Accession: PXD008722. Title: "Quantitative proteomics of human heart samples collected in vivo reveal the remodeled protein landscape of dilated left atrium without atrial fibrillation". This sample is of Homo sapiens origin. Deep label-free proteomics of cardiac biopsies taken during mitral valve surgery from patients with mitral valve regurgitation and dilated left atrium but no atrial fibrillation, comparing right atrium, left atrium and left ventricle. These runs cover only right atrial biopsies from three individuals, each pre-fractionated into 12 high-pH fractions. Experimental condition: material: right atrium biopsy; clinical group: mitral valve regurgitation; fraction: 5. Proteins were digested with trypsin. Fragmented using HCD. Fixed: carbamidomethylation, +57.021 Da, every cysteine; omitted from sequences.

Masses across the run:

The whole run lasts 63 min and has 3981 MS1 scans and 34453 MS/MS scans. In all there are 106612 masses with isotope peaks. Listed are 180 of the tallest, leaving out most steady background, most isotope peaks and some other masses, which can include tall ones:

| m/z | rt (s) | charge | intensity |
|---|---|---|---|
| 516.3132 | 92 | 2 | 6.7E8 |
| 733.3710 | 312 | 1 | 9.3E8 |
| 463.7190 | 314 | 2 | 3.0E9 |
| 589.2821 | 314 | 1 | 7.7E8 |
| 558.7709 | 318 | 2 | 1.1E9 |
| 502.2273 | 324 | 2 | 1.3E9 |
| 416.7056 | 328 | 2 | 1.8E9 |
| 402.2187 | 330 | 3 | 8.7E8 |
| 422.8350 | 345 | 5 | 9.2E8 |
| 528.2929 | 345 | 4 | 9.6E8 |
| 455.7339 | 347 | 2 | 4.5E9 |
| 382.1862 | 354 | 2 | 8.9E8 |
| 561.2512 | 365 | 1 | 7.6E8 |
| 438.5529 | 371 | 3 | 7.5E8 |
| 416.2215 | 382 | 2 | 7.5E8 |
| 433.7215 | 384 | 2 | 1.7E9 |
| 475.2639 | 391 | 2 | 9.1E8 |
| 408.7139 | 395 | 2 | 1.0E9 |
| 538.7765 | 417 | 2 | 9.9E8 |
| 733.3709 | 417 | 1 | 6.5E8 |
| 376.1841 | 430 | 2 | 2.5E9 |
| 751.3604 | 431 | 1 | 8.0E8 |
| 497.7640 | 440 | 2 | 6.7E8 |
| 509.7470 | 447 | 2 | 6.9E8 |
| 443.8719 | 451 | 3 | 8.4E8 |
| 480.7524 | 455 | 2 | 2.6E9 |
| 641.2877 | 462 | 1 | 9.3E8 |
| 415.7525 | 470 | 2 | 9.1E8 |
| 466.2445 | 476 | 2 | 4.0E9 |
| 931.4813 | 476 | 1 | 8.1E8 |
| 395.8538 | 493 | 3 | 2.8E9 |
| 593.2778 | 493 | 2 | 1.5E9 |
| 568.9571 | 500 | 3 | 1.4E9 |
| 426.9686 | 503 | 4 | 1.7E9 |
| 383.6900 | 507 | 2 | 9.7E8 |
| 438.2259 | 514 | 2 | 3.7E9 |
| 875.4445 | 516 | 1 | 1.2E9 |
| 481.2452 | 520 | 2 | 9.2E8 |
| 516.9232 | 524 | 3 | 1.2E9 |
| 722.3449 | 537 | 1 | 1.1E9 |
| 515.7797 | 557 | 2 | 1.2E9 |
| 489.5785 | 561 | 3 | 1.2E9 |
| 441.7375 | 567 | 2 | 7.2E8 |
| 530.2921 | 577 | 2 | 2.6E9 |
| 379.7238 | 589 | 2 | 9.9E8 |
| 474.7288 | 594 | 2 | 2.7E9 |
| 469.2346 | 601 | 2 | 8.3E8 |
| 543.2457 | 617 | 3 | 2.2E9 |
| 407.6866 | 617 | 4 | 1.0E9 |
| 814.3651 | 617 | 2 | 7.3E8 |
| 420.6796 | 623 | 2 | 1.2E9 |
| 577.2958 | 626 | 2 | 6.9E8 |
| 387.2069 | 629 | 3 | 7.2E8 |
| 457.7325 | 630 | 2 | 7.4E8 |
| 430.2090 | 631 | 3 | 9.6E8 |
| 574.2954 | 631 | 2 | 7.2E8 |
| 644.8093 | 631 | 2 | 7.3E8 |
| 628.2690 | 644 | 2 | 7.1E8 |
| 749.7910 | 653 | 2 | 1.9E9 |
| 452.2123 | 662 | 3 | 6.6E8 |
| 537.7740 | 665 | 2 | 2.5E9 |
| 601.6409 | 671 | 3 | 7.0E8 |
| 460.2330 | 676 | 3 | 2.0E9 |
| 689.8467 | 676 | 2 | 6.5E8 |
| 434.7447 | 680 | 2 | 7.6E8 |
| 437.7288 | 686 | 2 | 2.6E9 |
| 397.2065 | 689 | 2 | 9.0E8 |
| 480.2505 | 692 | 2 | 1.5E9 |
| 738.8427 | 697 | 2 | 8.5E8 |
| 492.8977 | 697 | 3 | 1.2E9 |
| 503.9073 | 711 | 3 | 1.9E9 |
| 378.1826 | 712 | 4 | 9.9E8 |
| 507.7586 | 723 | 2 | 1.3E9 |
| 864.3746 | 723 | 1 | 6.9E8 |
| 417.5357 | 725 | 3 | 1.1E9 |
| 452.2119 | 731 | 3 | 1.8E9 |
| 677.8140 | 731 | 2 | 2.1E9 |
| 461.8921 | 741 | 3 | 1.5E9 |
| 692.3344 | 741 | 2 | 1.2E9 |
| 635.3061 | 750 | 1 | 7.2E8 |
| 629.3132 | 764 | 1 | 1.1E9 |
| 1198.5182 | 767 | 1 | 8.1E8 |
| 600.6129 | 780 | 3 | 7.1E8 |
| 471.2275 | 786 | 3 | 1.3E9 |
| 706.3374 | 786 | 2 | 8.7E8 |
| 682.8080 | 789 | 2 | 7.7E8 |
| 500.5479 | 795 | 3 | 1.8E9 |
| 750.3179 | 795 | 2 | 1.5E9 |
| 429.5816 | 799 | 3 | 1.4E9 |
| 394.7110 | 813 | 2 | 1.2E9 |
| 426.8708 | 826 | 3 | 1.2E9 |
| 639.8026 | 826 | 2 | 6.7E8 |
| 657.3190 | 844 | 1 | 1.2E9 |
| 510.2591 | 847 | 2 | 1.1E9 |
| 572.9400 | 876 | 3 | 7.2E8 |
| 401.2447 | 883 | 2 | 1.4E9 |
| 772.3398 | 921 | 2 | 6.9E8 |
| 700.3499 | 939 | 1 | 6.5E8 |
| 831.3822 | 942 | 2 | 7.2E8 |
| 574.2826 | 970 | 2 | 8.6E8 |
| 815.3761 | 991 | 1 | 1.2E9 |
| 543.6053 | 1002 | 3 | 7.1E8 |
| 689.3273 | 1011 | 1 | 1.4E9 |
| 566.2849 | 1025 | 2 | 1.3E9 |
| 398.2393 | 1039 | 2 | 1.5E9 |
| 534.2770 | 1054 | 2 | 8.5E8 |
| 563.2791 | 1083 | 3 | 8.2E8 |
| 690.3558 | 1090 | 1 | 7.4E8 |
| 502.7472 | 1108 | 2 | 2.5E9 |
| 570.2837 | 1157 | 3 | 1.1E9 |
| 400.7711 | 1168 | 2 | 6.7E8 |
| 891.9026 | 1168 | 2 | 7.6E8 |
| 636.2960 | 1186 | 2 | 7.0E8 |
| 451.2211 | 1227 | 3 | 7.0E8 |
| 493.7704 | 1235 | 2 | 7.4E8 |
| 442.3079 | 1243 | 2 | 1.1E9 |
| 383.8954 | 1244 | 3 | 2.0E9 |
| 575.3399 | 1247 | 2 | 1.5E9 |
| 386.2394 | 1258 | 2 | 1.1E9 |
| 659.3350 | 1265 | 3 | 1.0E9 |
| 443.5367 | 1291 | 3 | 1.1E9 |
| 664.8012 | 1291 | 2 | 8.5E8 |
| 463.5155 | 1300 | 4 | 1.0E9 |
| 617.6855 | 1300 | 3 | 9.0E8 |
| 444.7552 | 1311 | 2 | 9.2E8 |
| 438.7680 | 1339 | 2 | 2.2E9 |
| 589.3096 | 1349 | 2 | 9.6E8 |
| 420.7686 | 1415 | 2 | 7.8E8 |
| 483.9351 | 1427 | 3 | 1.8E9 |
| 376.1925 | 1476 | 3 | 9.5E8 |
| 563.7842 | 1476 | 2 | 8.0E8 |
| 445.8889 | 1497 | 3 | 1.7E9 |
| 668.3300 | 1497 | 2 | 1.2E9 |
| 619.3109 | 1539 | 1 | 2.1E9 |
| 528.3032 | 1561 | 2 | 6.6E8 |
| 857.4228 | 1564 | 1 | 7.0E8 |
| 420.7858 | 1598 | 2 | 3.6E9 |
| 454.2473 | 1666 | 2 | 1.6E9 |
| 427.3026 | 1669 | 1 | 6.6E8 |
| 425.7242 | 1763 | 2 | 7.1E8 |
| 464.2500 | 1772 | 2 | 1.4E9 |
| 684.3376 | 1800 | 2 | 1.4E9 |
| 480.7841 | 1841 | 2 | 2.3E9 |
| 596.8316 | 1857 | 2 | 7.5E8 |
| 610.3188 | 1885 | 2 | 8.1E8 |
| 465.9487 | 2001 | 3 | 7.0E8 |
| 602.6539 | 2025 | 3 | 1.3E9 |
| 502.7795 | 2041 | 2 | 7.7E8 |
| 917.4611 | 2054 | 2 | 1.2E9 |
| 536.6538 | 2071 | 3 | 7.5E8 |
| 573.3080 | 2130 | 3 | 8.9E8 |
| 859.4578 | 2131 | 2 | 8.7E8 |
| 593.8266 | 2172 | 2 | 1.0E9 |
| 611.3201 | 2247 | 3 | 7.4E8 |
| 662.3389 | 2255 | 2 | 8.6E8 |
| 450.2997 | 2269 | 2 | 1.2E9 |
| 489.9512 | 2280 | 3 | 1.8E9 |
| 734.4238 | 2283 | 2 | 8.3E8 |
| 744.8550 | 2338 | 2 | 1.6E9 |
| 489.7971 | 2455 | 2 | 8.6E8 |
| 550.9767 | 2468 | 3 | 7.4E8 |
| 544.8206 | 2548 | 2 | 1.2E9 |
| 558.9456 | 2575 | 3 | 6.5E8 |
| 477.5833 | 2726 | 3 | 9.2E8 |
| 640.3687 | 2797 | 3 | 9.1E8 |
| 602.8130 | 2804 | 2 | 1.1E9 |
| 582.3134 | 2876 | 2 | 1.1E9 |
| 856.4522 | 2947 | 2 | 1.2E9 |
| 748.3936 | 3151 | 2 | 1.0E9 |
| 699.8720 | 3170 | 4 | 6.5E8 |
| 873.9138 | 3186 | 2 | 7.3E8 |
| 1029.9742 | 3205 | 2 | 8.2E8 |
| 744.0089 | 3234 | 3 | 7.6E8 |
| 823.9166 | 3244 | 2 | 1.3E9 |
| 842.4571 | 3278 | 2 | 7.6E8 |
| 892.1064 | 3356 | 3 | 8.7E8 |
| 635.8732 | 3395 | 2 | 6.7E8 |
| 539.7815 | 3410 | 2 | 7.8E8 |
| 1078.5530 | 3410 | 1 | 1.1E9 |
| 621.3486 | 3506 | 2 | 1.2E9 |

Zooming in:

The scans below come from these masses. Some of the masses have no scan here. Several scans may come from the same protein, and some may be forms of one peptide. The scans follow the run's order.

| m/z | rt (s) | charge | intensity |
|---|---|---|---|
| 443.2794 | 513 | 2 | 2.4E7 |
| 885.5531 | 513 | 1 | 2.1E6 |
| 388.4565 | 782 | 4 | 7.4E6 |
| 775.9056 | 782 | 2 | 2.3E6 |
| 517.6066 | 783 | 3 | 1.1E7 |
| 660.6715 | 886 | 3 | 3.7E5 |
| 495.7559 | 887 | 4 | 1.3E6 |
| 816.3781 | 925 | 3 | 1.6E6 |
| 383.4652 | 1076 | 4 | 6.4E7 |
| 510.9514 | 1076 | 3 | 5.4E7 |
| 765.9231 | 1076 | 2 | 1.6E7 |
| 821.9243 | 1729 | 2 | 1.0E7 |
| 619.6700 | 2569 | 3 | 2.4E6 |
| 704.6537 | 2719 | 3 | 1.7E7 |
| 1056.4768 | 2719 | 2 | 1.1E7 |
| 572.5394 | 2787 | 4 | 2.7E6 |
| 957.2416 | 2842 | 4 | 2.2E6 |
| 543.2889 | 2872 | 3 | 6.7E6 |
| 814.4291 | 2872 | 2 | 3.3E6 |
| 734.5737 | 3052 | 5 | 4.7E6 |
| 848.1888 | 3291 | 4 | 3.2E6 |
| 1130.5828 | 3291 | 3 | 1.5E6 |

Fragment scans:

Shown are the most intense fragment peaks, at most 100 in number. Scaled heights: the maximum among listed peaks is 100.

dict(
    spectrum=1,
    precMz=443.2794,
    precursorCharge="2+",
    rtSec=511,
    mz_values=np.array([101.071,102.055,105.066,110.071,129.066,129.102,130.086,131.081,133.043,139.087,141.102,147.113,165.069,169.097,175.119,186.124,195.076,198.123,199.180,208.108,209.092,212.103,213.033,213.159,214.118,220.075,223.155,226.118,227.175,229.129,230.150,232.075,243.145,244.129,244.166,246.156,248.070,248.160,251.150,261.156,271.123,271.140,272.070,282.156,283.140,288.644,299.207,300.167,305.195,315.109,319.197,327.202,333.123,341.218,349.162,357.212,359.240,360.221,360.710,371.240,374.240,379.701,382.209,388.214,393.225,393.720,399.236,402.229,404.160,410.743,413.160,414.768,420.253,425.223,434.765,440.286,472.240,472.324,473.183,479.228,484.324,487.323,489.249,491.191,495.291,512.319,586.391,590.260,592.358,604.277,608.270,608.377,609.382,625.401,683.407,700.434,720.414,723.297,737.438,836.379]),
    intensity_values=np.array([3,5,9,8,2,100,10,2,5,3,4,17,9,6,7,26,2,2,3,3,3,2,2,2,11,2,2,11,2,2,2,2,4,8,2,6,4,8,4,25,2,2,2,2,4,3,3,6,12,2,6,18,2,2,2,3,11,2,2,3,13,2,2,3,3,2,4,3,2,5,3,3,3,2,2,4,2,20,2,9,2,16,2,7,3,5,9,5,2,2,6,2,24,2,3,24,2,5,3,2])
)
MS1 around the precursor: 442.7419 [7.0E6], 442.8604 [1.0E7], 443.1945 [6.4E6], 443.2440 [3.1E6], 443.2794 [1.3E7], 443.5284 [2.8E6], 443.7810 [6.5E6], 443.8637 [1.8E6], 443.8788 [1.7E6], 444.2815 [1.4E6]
Interpreted peaks:
147.113: y1
261.156: y2
374.240: y3
487.323: y4
244.166: y4++
586.391: y5
700.434: y6
414.768: y7++
186.124: b2
300.167: b3
399.236: b4
512.319: b5
625.401: b6
129.102: y1-H2O
130.086: y1-NH3
243.145: y2-H2O
244.129: y2-NH3
357.212: y3-NH3
683.407: y6-NH3
169.097: b2-NH3
282.156: b3-H2O
283.140: b3-NH3
382.209: b4-NH3
495.291: b5-NH3
608.377: b6-NH3
371.240: a4
484.324: a5
434.765: precursor-NH3++
327.202: int NVL
341.218: int LIN
440.286: int NVLI
Putative peptide: GKNVLINK
ID confidence: near certain, 99%
Protein: Calreticulin (CALR, P27797)
Likely co-fragmented peptide: M[Oxidation]QHLIAR (2+), giving y1 175.119, y2 246.156, y3 359.240, b3 413.160, y4 472.324, y5 609.382, y6 737.438

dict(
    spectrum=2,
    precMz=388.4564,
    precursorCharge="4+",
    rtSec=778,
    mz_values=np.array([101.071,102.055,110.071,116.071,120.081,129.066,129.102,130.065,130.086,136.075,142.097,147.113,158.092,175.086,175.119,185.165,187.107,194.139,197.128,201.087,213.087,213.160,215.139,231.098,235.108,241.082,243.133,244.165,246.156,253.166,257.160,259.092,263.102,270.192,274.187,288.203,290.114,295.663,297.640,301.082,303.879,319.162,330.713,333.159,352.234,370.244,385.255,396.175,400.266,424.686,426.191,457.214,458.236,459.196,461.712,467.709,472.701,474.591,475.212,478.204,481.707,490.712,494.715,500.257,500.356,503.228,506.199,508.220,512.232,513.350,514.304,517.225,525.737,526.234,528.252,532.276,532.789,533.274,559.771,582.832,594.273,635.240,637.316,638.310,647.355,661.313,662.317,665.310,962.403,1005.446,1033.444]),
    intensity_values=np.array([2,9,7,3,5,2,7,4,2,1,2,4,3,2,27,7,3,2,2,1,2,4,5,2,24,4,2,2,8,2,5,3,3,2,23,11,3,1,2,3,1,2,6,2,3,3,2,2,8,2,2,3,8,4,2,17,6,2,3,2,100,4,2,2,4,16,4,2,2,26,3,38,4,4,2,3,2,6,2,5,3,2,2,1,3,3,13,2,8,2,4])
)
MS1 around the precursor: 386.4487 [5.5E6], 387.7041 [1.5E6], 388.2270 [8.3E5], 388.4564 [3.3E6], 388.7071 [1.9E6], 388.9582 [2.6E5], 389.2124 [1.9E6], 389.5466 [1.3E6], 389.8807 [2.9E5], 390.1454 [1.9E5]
Interpreted peaks:
175.119: y1
274.187: y2
194.139: y3++
500.356: y4
514.304: y9++
582.832: y10++
647.355: y11++
474.591: y13+++
490.712: b9++
526.234: b10++
158.092: y1-NH3
257.160: y2-NH3
370.244: y3-NH3
506.199: b5-H2O
635.240: b6-H2O
396.175: b7-H2O++
424.686: b8-H2O++
962.403: b9-H2O
481.707: b9-H2O++
1033.444: b10-H2O
517.225: b10-H2O++
102.055: a1
101.071: int GA-CO
129.066: int GA
185.165: int LV-CO
201.087: int AE
213.160: int LV
457.214: int ERGN
110.071: H immonium
Putative peptide: EGAEHERGNAILVR
ID confidence: near certain, 99%
Protein: Peptidyl-glycine alpha-amidating monooxygenase (PAM, P19021)

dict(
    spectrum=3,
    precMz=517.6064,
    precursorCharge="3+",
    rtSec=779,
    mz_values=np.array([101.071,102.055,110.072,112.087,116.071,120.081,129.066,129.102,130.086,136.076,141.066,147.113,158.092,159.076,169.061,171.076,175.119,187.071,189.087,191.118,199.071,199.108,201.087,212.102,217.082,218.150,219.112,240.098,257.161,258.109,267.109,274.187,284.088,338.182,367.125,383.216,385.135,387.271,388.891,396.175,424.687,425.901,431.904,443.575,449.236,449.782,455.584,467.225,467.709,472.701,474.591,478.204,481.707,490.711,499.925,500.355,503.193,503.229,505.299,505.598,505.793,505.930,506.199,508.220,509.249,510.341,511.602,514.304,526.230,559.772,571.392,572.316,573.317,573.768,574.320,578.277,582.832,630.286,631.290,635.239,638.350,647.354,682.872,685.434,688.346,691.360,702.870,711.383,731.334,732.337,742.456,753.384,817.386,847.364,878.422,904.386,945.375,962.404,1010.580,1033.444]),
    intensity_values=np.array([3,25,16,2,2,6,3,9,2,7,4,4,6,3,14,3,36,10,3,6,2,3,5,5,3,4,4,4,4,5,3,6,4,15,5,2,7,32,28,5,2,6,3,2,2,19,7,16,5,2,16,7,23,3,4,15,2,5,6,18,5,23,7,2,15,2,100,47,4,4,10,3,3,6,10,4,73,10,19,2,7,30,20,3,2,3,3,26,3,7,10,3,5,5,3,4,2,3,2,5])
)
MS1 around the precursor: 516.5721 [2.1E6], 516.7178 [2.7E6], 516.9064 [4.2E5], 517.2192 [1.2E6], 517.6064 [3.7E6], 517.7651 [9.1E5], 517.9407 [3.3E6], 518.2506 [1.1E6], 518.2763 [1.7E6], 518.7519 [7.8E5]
The same neutral mass as scan 2, at another charge and at about the same time. Shared peaks include scan 2's b10++, y1, y2, y4, y9++, y10++, y11++ and y13+++.
Interpreted peaks:
175.119: y1
274.187: y2
387.271: y3
500.355: y4
571.392: y5
685.434: y6
742.456: y7
449.782: y8++
514.304: y9++
582.832: y10++
647.354: y11++
431.904: y11+++
682.872: y12++
455.584: y12+++
711.383: y13++
474.591: y13+++
187.071: b2
258.109: b3
490.711: b9++
526.230: b10++
158.092: y1-NH3
257.161: y2-NH3
1010.580: y9-NH3
505.299: y9-H2O++
505.793: y9-NH3++
574.320: y10-NH3++
638.350: y11-H2O++
702.870: y13-NH3++
169.061: b2-H2O
240.098: b3-H2O
506.199: b5-H2O
635.239: b6-H2O
396.175: b7-H2O++
424.687: b8-H2O++
962.404: b9-H2O
481.707: b9-H2O++
1033.444: b10-H2O
573.768: b11-H2O++
102.055: a1
159.076: a2
511.602: precursor-H2O+++
101.071: int GA-CO
129.066: int GA
201.087: int AE
267.109: int EH
110.072: H immonium
112.087: R-NH3 immonium
Putative peptide: EGAEHERGNAILVR
ID confidence: near certain, 99%
Protein: Peptidyl-glycine alpha-amidating monooxygenase (PAM, P19021)

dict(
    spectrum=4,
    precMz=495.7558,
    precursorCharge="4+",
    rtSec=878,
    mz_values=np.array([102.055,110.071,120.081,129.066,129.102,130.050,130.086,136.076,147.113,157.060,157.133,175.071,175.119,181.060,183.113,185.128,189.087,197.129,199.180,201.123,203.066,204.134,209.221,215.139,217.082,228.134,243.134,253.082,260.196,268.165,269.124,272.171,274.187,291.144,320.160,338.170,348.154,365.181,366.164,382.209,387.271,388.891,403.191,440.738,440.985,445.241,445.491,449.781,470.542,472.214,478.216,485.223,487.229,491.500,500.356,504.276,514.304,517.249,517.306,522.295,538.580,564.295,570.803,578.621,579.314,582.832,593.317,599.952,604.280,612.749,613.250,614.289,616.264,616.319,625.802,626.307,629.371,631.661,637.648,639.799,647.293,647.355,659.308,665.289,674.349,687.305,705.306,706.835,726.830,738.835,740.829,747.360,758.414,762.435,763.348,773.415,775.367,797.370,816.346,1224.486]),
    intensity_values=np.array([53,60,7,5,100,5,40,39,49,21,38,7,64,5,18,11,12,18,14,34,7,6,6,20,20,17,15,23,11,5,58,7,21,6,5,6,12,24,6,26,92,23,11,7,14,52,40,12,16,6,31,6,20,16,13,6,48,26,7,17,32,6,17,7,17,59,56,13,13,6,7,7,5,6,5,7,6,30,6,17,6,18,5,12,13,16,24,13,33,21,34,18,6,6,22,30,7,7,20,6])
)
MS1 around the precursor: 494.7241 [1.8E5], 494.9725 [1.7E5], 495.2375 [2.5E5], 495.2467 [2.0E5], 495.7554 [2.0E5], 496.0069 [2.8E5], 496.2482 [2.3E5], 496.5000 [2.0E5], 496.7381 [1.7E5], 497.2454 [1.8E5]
Against scan 3, this peptide measures about 429.20 Da heavier. Recurring here: that scan's y1, y2, y3, y4, y8++, y9++, y10++ and y11++. Moved by the same mass, divided by the ion's charge: that scan's b2 to 616.264 (b6 here), b3 to 687.305 (b7 here), b9++ to 705.306 (b13++ here), b10++ to 740.829 (b14++ here).
Interpreted peaks:
175.119: y1
274.187: y2
387.271: y3
500.356: y4
449.781: y8++
514.304: y9++
582.832: y10++
388.891: y10+++
647.355: y11++
593.317: y16+++
445.241: y16++++
631.661: y17+++
203.066: b2
616.264: b6
687.305: b7
816.346: b8
705.306: b13++
470.542: b13+++
740.829: b14++
797.370: b15++
175.071: a2
659.308: a7
491.500: precursor-NH3++++
472.214: int DARE
102.055: E immonium
110.071: H immonium
445.491: y16++++ isotope
Putative peptide: SDAREGAEHERGNAILVR
ID confidence: near certain, 99%
Protein: Peptidyl-glycine alpha-amidating monooxygenase (PAM, P19021)

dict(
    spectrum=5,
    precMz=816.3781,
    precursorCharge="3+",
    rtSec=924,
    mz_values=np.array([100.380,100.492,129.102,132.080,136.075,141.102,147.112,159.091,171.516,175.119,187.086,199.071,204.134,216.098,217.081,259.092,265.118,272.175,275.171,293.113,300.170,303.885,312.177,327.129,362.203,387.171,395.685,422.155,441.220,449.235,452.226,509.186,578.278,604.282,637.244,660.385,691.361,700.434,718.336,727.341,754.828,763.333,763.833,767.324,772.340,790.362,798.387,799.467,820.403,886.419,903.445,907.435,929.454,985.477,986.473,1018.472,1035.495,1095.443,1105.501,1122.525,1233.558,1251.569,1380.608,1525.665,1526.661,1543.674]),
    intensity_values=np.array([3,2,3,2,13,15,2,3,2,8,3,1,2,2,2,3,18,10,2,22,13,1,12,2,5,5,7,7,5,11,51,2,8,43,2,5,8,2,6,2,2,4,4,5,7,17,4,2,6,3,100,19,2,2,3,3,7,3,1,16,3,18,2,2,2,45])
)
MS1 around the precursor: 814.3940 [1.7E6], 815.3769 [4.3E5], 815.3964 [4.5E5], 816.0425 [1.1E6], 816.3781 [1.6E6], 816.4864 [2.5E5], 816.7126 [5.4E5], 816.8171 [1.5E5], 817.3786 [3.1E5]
Interpreted peaks: none
Putative peptide: unassigned

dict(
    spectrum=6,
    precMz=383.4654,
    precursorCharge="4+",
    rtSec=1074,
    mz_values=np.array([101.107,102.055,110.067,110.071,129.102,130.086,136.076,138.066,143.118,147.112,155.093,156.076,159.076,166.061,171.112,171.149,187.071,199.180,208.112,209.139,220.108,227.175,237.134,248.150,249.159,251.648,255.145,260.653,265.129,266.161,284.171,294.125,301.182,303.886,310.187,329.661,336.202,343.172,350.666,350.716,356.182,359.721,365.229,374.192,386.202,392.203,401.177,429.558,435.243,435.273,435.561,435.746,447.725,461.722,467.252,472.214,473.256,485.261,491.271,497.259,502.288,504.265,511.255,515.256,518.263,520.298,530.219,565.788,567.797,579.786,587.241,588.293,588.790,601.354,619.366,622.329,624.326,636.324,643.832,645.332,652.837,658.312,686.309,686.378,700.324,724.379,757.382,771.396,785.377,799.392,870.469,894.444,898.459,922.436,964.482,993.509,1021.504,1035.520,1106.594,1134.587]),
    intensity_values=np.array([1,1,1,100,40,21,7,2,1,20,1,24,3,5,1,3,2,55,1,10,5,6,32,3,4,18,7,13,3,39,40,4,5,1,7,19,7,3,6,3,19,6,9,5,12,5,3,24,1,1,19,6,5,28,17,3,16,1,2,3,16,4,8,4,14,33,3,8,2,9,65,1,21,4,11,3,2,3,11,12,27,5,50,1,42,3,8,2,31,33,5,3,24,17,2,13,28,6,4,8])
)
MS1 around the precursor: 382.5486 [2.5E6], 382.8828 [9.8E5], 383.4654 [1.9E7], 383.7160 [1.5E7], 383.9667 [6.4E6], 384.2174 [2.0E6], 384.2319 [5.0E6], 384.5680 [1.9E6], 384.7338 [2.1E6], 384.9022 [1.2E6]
Interpreted peaks:
147.112: y1
284.171: y2
520.298: y4
260.653: y4++
619.366: y5
310.187: y5++
359.721: y6++
624.326: y10++
652.837: y11++
435.561: y11+++
473.256: y12+++
227.175: b2
129.102: y1-H2O
130.086: y1-NH3
266.161: y2-H2O
365.229: y3-H2O
502.288: y4-H2O
643.832: y11-H2O++
199.180: a2
336.202: int VVH
343.172: int GER
374.192: int HVH
401.177: int RED
435.273: int VVHV
472.214: int GERE
530.219: int ERED
101.107: K immonium
102.055: E immonium
110.071: H immonium
Putative peptide: LLGEREDVVHVHK
ID confidence: near certain, 99%
Protein: Peptidyl-glycine alpha-amidating monooxygenase (PAM, P19021)

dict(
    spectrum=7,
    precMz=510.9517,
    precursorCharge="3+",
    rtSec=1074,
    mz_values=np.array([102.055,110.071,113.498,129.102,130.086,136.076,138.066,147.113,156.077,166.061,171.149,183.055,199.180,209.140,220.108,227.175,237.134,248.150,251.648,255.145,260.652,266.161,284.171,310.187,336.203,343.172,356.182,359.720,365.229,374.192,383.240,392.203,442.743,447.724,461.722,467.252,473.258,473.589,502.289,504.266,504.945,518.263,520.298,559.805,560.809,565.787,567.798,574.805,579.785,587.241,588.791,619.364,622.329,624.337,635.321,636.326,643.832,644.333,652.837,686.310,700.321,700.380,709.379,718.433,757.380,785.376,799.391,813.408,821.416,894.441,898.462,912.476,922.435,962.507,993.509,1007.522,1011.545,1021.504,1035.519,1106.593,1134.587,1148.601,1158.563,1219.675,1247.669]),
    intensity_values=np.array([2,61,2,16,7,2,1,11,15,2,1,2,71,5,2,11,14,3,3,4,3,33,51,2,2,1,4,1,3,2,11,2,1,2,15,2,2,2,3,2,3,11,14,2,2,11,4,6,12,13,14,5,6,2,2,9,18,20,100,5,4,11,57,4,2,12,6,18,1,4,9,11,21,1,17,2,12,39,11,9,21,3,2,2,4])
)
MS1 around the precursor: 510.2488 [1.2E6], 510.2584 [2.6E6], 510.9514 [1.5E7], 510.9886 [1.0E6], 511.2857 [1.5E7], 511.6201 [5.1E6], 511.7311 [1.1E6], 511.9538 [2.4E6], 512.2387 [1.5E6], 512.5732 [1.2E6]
The same neutral mass as scan 6, in a different charge state and at about the same time. Recurring here: that scan's y2, y4, y4++, y5, y5++, y6++, y11++ and y12+++.
Interpreted peaks:
147.113: y1
284.171: y2
383.240: y3
520.298: y4
260.652: y4++
619.364: y5
310.187: y5++
718.433: y6
359.720: y6++
962.507: y8
559.805: y9++
652.837: y11++
709.379: y12++
473.258: y12+++
227.175: b2
813.408: b7
912.476: b8
1011.545: b9
1148.601: b10
574.805: b10++
1247.669: b11
624.337: b11++
129.102: y1-H2O
130.086: y1-NH3
266.161: y2-H2O
365.229: y3-H2O
502.289: y4-H2O
643.832: y11-H2O++
700.380: y12-H2O++
199.180: a2
1219.675: a11
504.945: precursor-H2O+++
209.140: int VH-CO
237.134: int VH
336.203: int VVH
343.172: int GER
374.192: int HVH
102.055: E immonium
110.071: H immonium
473.589: y12+++ isotope
644.333: y11-H2O++ isotope
Putative peptide: LLGEREDVVHVHK
ID confidence: near certain, 99%
Protein: Peptidyl-glycine alpha-amidating monooxygenase (PAM, P19021)

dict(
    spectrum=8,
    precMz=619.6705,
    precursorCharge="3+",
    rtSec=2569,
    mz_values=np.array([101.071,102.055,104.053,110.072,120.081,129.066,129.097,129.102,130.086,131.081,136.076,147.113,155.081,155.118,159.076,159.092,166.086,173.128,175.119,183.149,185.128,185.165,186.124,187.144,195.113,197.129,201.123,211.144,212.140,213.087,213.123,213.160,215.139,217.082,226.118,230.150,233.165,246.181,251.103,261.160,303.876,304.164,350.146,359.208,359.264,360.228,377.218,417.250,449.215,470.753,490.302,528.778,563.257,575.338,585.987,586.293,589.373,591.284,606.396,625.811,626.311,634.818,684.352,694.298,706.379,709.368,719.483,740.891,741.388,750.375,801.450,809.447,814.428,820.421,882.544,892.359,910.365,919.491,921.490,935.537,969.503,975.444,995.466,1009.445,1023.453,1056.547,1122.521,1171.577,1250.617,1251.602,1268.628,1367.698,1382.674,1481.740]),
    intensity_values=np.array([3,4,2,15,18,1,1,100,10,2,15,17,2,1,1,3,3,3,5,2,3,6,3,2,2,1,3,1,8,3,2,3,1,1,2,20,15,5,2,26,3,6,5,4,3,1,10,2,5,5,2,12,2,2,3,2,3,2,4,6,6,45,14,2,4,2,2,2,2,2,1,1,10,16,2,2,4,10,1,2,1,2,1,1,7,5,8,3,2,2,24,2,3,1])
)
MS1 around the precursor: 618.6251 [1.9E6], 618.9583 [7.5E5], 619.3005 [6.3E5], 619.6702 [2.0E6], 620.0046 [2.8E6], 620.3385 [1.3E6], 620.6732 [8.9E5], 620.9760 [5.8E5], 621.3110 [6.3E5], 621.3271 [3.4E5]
Interpreted peaks:
147.113: y1
246.181: y2
359.264: y3
575.338: y5
706.379: y6
820.421: y7
919.491: y8
1056.547: y9
528.778: y9++
1171.577: y10
586.293: y10++
1268.628: y11
634.818: y11++
1367.698: y12
684.352: y12++
740.891: y13++
814.428: y14++
585.987: y15+++
230.150: b2
377.218: b3
490.302: b4
589.373: b5
801.450: b7
129.102: y1-H2O
130.086: y1-NH3
1250.617: y11-H2O
1251.602: y11-NH3
625.811: y11-H2O++
626.311: y11-NH3++
212.140: b2-H2O
213.123: b2-NH3
359.208: b3-H2O
921.490: b8-NH3
185.165: int LV-CO
197.129: int VP
213.087: int PD
213.160: int LV
217.082: int SE
233.165: int FL-CO
261.160: int FL
350.146: int PDH
360.228: int FLV
449.215: int VPDH
563.257: int PDHVN
694.298: int PDHVNM
102.055: E immonium
104.053: M immonium
110.072: H immonium
120.081: F immonium
741.388: y13++ isotope
Putative peptide: TKFLVPDHVNMSELVK
ID confidence: near certain, 99%
Protein: Microtubule-associated protein 1 light chain 3 alpha (MAP1LC3A, Q9H492)

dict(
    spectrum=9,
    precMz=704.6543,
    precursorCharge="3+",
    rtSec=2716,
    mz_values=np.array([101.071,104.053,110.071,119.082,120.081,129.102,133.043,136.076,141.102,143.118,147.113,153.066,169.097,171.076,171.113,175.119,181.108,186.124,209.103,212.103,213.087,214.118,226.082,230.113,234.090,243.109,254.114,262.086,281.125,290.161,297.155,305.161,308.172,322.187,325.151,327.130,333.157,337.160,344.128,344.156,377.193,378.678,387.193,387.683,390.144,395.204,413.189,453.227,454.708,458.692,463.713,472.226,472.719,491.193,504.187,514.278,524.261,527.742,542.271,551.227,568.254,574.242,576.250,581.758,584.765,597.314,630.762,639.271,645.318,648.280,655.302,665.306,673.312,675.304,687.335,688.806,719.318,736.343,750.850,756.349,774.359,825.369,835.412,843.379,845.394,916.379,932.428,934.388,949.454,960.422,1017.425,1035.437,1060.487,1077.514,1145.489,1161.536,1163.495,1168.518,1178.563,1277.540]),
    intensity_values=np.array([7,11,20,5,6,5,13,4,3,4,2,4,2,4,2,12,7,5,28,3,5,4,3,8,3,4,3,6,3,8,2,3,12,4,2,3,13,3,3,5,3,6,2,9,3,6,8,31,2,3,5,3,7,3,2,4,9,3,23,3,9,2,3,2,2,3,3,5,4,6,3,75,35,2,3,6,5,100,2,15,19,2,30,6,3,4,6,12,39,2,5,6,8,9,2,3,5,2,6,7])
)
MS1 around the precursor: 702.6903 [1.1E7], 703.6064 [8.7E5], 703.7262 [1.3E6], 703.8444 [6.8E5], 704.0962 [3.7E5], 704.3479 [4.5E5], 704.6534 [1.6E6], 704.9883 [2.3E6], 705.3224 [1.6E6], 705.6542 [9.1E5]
Interpreted peaks:
175.119: y1
322.187: y2
453.227: y3
568.254: y4
665.306: y5
333.157: y5++
736.343: y6
835.412: y7
949.454: y8
1077.514: y9
1178.563: y10
209.103: b2
308.172: b3
395.204: b4
542.271: b5
673.312: b6
337.160: b6++
774.359: b7
387.683: b7++
934.388: b8
1035.437: b9
1163.495: b10
1277.540: b11
639.271: b11++
688.806: b12++
305.161: y2-NH3
551.227: y4-NH3
648.280: y5-NH3
719.318: y6-NH3
932.428: y8-NH3
1060.487: y9-NH3
1161.536: y10-NH3
290.161: b3-H2O
377.193: b4-H2O
524.261: b5-H2O
655.302: b6-H2O
756.349: b7-H2O
378.678: b7-H2O++
916.379: b8-H2O
458.692: b8-H2O++
1017.425: b9-H2O
1145.489: b10-H2O
630.762: b11-NH3++
960.422: b17-H2O++
181.108: a2
514.278: a5
645.318: a6
141.102: int AP-CO
143.118: int AV-CO
169.097: int AP
171.113: int AV
186.124: int NV-CO
212.103: int TQ-H2O
213.087: int PD
214.118: int NV
230.113: int TQ
234.090: int TC-CO
243.109: int QN
262.086: int TC
344.128: int PDM
344.156: int TQN
390.144: int CTQ
491.193: int TCTQ
504.187: int CTQN
101.071: Q immonium
104.053: M immonium
110.071: H immonium
120.081: F immonium
133.043: C(cam) immonium
Putative peptide: HAVSFMTCTQNVAPDMFR
ID confidence: near certain, 99%
Protein: Peptidyl-glycine alpha-amidating monooxygenase (PAM, P19021)

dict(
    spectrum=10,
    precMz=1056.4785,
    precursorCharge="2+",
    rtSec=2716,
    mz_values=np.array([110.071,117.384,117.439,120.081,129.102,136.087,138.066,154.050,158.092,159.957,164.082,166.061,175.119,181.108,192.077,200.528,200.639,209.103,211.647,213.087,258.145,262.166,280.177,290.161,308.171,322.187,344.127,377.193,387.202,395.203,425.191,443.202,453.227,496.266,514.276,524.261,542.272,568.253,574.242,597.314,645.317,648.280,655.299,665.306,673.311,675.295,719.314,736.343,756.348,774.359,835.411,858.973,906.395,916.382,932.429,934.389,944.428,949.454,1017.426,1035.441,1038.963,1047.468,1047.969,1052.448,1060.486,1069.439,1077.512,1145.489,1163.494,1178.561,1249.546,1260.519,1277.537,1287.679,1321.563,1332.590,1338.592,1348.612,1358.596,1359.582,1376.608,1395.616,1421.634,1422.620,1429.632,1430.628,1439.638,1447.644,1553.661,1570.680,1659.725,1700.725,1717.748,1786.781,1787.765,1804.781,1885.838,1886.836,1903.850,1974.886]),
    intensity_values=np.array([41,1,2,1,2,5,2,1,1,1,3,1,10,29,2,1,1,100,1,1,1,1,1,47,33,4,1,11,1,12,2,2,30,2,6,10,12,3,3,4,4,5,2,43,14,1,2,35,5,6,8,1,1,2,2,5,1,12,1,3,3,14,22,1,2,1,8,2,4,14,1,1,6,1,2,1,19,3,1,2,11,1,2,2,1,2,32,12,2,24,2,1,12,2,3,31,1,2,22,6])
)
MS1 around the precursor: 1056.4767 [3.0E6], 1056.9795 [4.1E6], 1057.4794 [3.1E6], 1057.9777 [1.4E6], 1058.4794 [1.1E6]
Same neutral mass as scan 9, in a different charge state and at about the same time. The peaks in common include that scan's y3, y4, y5, y6, y7, y8, y9 and y10.
Interpreted peaks:
175.119: y1
322.187: y2
453.227: y3
568.253: y4
665.306: y5
736.343: y6
835.411: y7
949.454: y8
1077.512: y9
1178.561: y10
1338.592: y11
1439.638: y12
1570.680: y13
1717.748: y14
1804.781: y15
1903.850: y16
1974.886: y17
209.103: b2
308.171: b3
395.203: b4
542.272: b5
673.311: b6
774.359: b7
934.389: b8
1035.441: b9
1163.494: b10
1277.537: b11
1376.608: b12
1447.644: b13
1659.725: b15
158.092: y1-NH3
648.280: y5-NH3
719.314: y6-NH3
932.429: y8-NH3
1060.486: y9-NH3
1321.563: y11-NH3
1421.634: y12-H2O
1422.620: y12-NH3
1553.661: y13-NH3
1700.725: y14-NH3
1786.781: y15-H2O
1787.765: y15-NH3
1885.838: y16-H2O
1886.836: y16-NH3
290.161: b3-H2O
377.193: b4-H2O
524.261: b5-H2O
655.299: b6-H2O
756.348: b7-H2O
916.382: b8-H2O
1017.426: b9-H2O
1145.489: b10-H2O
1260.519: b11-NH3
1358.596: b12-H2O
1359.582: b12-NH3
1429.632: b13-H2O
1430.628: b13-NH3
181.108: a2
280.177: a3
514.276: a5
645.317: a6
906.395: a8
1249.546: a11
1348.612: a12
1047.468: precursor-H2O++
1047.969: precursor-NH3++
213.087: int PD
258.145: int AVS
344.127: int PDM
110.071: H immonium
120.081: F immonium
Putative peptide: HAVSFMTCTQNVAPDMFR
ID confidence: near certain, 99%
Protein: Peptidyl-glycine alpha-amidating monooxygenase (PAM, P19021)

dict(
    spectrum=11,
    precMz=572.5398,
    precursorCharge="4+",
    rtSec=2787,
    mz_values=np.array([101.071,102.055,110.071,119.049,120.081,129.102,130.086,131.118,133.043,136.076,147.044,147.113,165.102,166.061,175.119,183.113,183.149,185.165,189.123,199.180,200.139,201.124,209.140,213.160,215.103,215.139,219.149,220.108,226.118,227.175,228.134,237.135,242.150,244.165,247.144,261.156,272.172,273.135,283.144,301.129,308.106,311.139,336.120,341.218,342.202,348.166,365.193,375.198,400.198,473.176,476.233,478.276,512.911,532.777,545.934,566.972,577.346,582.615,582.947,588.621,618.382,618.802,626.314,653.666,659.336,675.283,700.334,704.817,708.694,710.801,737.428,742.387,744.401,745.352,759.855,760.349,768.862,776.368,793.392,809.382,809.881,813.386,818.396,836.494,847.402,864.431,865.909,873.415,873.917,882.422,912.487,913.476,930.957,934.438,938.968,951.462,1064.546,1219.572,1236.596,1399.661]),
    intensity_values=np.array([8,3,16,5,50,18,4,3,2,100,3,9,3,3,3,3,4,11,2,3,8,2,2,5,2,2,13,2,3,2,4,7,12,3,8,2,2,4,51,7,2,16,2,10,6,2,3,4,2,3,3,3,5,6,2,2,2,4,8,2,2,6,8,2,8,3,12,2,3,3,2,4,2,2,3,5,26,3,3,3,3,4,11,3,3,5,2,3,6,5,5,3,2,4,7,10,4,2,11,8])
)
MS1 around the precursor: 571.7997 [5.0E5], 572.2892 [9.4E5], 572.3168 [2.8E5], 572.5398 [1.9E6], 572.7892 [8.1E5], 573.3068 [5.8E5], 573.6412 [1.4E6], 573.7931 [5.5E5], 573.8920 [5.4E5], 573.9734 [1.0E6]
Interpreted peaks:
147.113: y1
261.156: y2
375.198: y3
793.392: y6
864.431: y7
951.462: y8
476.233: y8++
1064.546: y9
532.777: y9++
1236.596: y11
618.802: y11++
1399.661: y12
700.334: y12++
768.862: y13++
512.911: y13+++
818.396: y14++
545.934: y14+++
882.422: y15++
588.621: y15+++
938.968: y16++
626.314: y16+++
659.336: y17+++
311.139: b2
129.102: y1-H2O
130.086: y1-NH3
776.368: y6-NH3
847.402: y7-NH3
934.438: y8-NH3
1219.572: y11-NH3
759.855: y13-H2O++
760.349: y13-NH3++
809.881: y14-NH3++
873.415: y15-H2O++
873.917: y15-NH3++
283.144: a2
183.113: int IS-H2O
185.165: int VL-CO
200.139: int QV-CO
201.124: int IS
209.140: int VH-CO
213.160: int VL
219.149: int FV-CO
228.134: int QV
237.135: int VH
242.150: int LQ
247.144: int FV
273.135: int HY-CO
301.129: int HY
336.120: int YGD
341.218: int VLQ
365.193: int QVH
400.198: int VHY
473.176: int HYGD
478.276: int LQVH
101.071: Q immonium
110.071: H immonium
120.081: F immonium
136.076: Y immonium
Putative peptide: YFVLQVHYGDISAFRDNNK picked at isotope +1
ID confidence: near certain, 99%
Protein: Peptidyl-glycine alpha-amidating monooxygenase (PAM, P19021)

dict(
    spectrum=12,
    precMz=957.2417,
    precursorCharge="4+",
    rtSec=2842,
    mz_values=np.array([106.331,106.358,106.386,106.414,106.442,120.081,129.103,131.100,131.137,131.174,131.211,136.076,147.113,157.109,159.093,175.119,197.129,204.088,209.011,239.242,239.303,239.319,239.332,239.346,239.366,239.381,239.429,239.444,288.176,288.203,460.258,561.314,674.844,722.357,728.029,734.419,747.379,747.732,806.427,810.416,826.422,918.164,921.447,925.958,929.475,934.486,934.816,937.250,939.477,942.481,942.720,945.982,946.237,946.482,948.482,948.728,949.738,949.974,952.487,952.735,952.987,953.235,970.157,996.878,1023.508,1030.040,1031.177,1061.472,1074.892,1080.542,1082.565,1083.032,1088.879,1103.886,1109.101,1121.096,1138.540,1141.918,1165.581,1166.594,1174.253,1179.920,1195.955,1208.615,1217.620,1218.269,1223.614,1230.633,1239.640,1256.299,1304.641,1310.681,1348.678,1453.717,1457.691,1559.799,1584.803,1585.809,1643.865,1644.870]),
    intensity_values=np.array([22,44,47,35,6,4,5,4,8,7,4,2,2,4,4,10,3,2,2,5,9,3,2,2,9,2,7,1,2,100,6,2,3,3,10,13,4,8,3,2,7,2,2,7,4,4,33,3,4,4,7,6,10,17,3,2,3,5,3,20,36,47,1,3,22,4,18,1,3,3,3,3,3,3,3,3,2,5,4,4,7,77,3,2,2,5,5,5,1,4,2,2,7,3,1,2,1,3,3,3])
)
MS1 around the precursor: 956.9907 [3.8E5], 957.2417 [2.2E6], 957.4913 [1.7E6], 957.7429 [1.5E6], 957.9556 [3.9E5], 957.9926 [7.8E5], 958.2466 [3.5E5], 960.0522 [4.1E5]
Interpreted peaks:
175.119: y1
288.203: y2
734.419: y6
1023.508: y9
1138.540: y10
1348.678: y12
674.844: y12++
1643.865: y15
1030.040: y19++
1166.594: y21++
1453.717: y26++
1088.879: y29+++
1223.614: y32+++
561.314: b4
460.258: b7++
747.379: b12++
728.029: b18+++
826.422: b21+++
934.816: b24+++
1031.177: b27+++
1103.886: b29+++
1179.920: b31+++
1217.620: b32+++
157.109: y1-H2O
1083.032: b18-NH3++
1230.633: b21-NH3++
952.487: precursor-H2O++++
952.735: precursor-NH3++++
197.129: int PV
120.081: F immonium
952.987: precursor-NH3++++ isotope
953.235: precursor-NH3++++ 2nd isotope
1644.870: y15 isotope
Putative peptide: RFKETTRPFSNECLGTTRPVVPIDSSDFALDIR picked at isotope +1
ID confidence: very likely, 90%
Protein: Peptidyl-glycine alpha-amidating monooxygenase (PAM, P19021)

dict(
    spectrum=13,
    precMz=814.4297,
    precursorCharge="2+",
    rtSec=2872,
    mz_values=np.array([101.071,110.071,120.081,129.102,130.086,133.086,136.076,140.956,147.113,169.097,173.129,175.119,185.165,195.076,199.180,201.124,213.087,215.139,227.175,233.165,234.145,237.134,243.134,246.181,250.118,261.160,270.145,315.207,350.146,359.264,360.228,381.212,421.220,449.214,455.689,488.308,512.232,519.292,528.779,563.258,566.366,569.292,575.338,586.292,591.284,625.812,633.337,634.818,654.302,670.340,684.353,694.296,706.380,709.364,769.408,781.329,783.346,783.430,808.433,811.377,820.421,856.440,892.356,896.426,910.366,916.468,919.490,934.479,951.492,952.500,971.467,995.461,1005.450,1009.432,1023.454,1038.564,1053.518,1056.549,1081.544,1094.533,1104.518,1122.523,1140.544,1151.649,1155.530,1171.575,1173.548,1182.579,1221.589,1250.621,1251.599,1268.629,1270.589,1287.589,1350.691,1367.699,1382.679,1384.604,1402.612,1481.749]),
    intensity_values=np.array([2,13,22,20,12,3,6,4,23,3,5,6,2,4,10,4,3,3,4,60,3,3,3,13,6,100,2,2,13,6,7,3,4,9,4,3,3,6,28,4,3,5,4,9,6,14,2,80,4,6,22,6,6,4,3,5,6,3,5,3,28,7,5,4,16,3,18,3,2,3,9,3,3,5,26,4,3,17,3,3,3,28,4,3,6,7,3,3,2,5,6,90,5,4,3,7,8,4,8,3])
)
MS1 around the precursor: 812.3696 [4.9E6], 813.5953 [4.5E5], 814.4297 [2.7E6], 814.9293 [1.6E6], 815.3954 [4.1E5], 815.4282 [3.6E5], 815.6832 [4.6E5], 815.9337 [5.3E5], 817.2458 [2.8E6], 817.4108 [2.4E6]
Compared with scan 8, this peptide measures about 229.14 Da lighter. Shared peaks include that scan's y9, y9++, y10, y10++, y11, y11++, y12 and y12++. Shifted by that mass: that scan's b4 to 261.160 (b2 here), b5 to 360.228 (b3 here).
Interpreted peaks:
147.113: y1
246.181: y2
359.264: y3
488.308: y4
575.338: y5
706.380: y6
820.421: y7
919.490: y8
1056.549: y9
528.779: y9++
1171.575: y10
586.292: y10++
1268.629: y11
634.818: y11++
1367.699: y12
684.353: y12++
261.160: b2
360.228: b3
709.364: b6
808.433: b7
1053.518: b9
1140.544: b10
1382.679: b12
1481.749: b13
129.102: y1-H2O
130.086: y1-NH3
1250.621: y11-H2O
625.812: y11-H2O++
233.165: a2
213.087: int PD
215.139: int EL-CO
237.134: int HV
243.134: int EL
350.146: int PDH
449.214: int VPDH
563.258: int PDHVN
694.296: int PDHVNM
110.071: H immonium
120.081: F immonium
Putative peptide: FLVPDHVNMSELVK
ID confidence: near certain, 99%
Protein: Microtubule-associated protein 1 light chain 3 alpha (MAP1LC3A, Q9H492)

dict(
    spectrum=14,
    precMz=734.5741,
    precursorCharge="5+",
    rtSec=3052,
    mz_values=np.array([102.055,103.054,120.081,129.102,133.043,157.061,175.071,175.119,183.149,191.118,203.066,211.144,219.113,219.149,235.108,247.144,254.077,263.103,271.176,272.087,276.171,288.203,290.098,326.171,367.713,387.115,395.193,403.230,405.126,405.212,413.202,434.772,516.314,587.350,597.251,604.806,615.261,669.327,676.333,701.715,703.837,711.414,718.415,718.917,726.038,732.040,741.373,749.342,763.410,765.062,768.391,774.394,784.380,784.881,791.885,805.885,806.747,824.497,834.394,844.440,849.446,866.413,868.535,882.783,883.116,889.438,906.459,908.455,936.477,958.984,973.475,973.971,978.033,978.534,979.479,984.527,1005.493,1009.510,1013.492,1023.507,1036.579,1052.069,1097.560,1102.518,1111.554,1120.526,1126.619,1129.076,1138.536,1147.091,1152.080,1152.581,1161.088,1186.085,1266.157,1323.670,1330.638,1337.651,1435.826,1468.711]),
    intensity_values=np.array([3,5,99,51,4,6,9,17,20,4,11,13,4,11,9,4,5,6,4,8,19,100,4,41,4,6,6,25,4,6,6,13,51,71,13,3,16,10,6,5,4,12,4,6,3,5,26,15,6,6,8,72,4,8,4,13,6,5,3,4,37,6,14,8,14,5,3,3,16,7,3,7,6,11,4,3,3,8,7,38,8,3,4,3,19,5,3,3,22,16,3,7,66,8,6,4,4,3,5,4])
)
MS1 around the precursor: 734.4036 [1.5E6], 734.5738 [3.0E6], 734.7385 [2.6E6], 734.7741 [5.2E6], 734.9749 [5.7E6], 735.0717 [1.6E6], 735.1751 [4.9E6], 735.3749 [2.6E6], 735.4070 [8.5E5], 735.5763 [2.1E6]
Interpreted peaks:
175.119: y1
288.203: y2
403.230: y3
516.314: y4
587.350: y5
367.713: y6++
849.446: y7
936.477: y8
1023.507: y9
1138.536: y10
276.171: b2
405.212: b3
763.410: b6
604.806: b10++
1337.651: b11
669.327: b11++
749.342: b12++
805.885: b13++
834.394: b14++
1013.492: b17++
1111.554: b19++
741.373: b19+++
1161.088: b20++
774.394: b20+++
806.747: b21+++
1266.157: b22++
844.440: b22+++
1323.670: b23++
882.783: b23+++
271.176: y2-NH3
1005.493: y9-H2O
1120.526: y10-H2O
1152.080: b20-H2O++
1152.581: b20-NH3++
157.061: int SS-H2O
175.071: int SS
183.149: int PI-CO
191.118: int FA-CO
203.066: int DS
211.144: int PI
219.113: int FA
235.108: int FS
263.103: int DF
272.087: int DSS-H2O
290.098: int DSS
326.171: int PID
405.126: int DSSD
413.202: int PIDS
615.261: int PIDSSD
102.055: E immonium
120.081: F immonium
133.043: C(cam) immonium
883.116: b23+++ isotope
Putative peptide: FKETTRPFSNECLGTTRPVVPIDSSDFALDIR
ID confidence: near certain, 99%
Protein: Peptidyl-glycine alpha-amidating monooxygenase (PAM, P19021)

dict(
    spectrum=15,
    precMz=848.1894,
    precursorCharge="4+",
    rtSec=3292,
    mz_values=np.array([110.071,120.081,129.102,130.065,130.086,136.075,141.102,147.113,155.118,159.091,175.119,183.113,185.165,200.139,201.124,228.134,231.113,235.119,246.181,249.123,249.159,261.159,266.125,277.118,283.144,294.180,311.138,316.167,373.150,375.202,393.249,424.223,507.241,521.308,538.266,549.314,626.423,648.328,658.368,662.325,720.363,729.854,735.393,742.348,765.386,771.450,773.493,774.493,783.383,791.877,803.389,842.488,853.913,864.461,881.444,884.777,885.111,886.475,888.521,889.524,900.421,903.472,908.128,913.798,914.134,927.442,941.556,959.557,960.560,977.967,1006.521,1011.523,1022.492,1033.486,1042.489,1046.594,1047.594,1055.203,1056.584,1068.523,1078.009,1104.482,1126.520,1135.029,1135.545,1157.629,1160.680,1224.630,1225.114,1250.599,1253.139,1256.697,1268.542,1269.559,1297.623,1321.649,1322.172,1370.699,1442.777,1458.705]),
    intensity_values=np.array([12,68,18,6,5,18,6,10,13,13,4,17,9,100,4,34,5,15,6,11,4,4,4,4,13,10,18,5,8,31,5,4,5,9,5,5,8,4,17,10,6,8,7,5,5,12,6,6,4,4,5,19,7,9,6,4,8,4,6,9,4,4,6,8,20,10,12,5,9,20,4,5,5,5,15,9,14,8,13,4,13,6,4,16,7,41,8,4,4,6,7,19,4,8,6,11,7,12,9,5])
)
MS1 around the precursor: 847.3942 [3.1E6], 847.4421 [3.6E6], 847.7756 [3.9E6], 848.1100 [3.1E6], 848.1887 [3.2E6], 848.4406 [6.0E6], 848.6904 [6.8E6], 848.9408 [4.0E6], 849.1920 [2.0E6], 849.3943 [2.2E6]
Interpreted peaks:
147.113: y1
294.180: y2
393.249: y3
521.308: y4
261.159: y4++
658.368: y5
771.450: y6
842.488: y7
941.556: y8
1056.584: y9
1157.629: y10
1256.697: y11
1442.777: y12
1224.630: y21++
1253.139: y22++
881.444: y23+++
913.798: y24+++
228.134: b2
375.202: b3
538.266: b4
1370.699: b12
129.102: y1-H2O
130.086: y1-NH3
200.139: a2
183.113: int LS-H2O
201.124: int LS
235.119: int PH
266.125: int HQ
283.144: int FY-CO
311.138: int FY
424.223: int LFY
110.071: H immonium
120.081: F immonium
136.075: Y immonium
159.091: W immonium
914.134: y24+++ isotope
Putative peptide: NLFYLPHGLSIDKDGNYWVTDVALHQVFK
ID confidence: near certain, 99%
Protein: Peptidyl-glycine alpha-amidating monooxygenase (PAM, P19021)

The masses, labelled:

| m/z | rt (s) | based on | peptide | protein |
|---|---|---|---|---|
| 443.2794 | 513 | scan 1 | GKNVLINK | CALR |
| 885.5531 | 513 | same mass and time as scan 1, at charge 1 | GKNVLINK | CALR |
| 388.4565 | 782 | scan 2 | EGAEHERGNAILVR | PAM |
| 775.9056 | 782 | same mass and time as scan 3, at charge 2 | EGAEHERGNAILVR | PAM |
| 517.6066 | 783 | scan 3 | EGAEHERGNAILVR | PAM |
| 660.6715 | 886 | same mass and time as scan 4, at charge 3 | SDAREGAEHERGNAILVR | PAM |
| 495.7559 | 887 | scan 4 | SDAREGAEHERGNAILVR | PAM |
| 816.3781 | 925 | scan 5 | unassigned | - |
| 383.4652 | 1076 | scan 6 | LLGEREDVVHVHK | PAM |
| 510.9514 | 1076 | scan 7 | LLGEREDVVHVHK | PAM |
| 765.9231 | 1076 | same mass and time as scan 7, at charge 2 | LLGEREDVVHVHK | PAM |
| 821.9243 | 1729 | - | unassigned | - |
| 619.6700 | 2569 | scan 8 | TKFLVPDHVNMSELVK | MAP1LC3A |
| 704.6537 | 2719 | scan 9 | HAVSFMTCTQNVAPDMFR | PAM |
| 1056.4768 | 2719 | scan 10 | HAVSFMTCTQNVAPDMFR | PAM |
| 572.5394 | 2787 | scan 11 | YFVLQVHYGDISAFRDNNK picked at isotope +1 | PAM |
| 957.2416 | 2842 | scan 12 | RFKETTRPFSNECLGTTRPVVPIDSSDFALDIR picked at isotope +1 | PAM |
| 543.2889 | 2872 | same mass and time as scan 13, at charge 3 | FLVPDHVNMSELVK | MAP1LC3A |
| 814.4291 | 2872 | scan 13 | FLVPDHVNMSELVK | MAP1LC3A |
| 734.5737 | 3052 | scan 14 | FKETTRPFSNECLGTTRPVVPIDSSDFALDIR | PAM |
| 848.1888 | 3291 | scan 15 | NLFYLPHGLSIDKDGNYWVTDVALHQVFK | PAM |
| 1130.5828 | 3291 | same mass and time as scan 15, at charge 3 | NLFYLPHGLSIDKDGNYWVTDVALHQVFK | PAM |

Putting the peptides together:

- Scans 2, 3, 4, 6, 7, 9, 10, 11, 12, 14 and 15: 8 peptides of Peptidyl-glycine alpha-amidating monooxygenase (PAM, P19021). These scans cover residues 30-62, 161-179, 322-339, 397-409, 438-455 and 576-604 of its 973 residues.
- Scans 8 and 13: 2 peptides of Microtubule-associated protein 1 light chain 3 alpha (MAP1LC3A, Q9H492). These scans cover residues 50-65 of its 121 residues.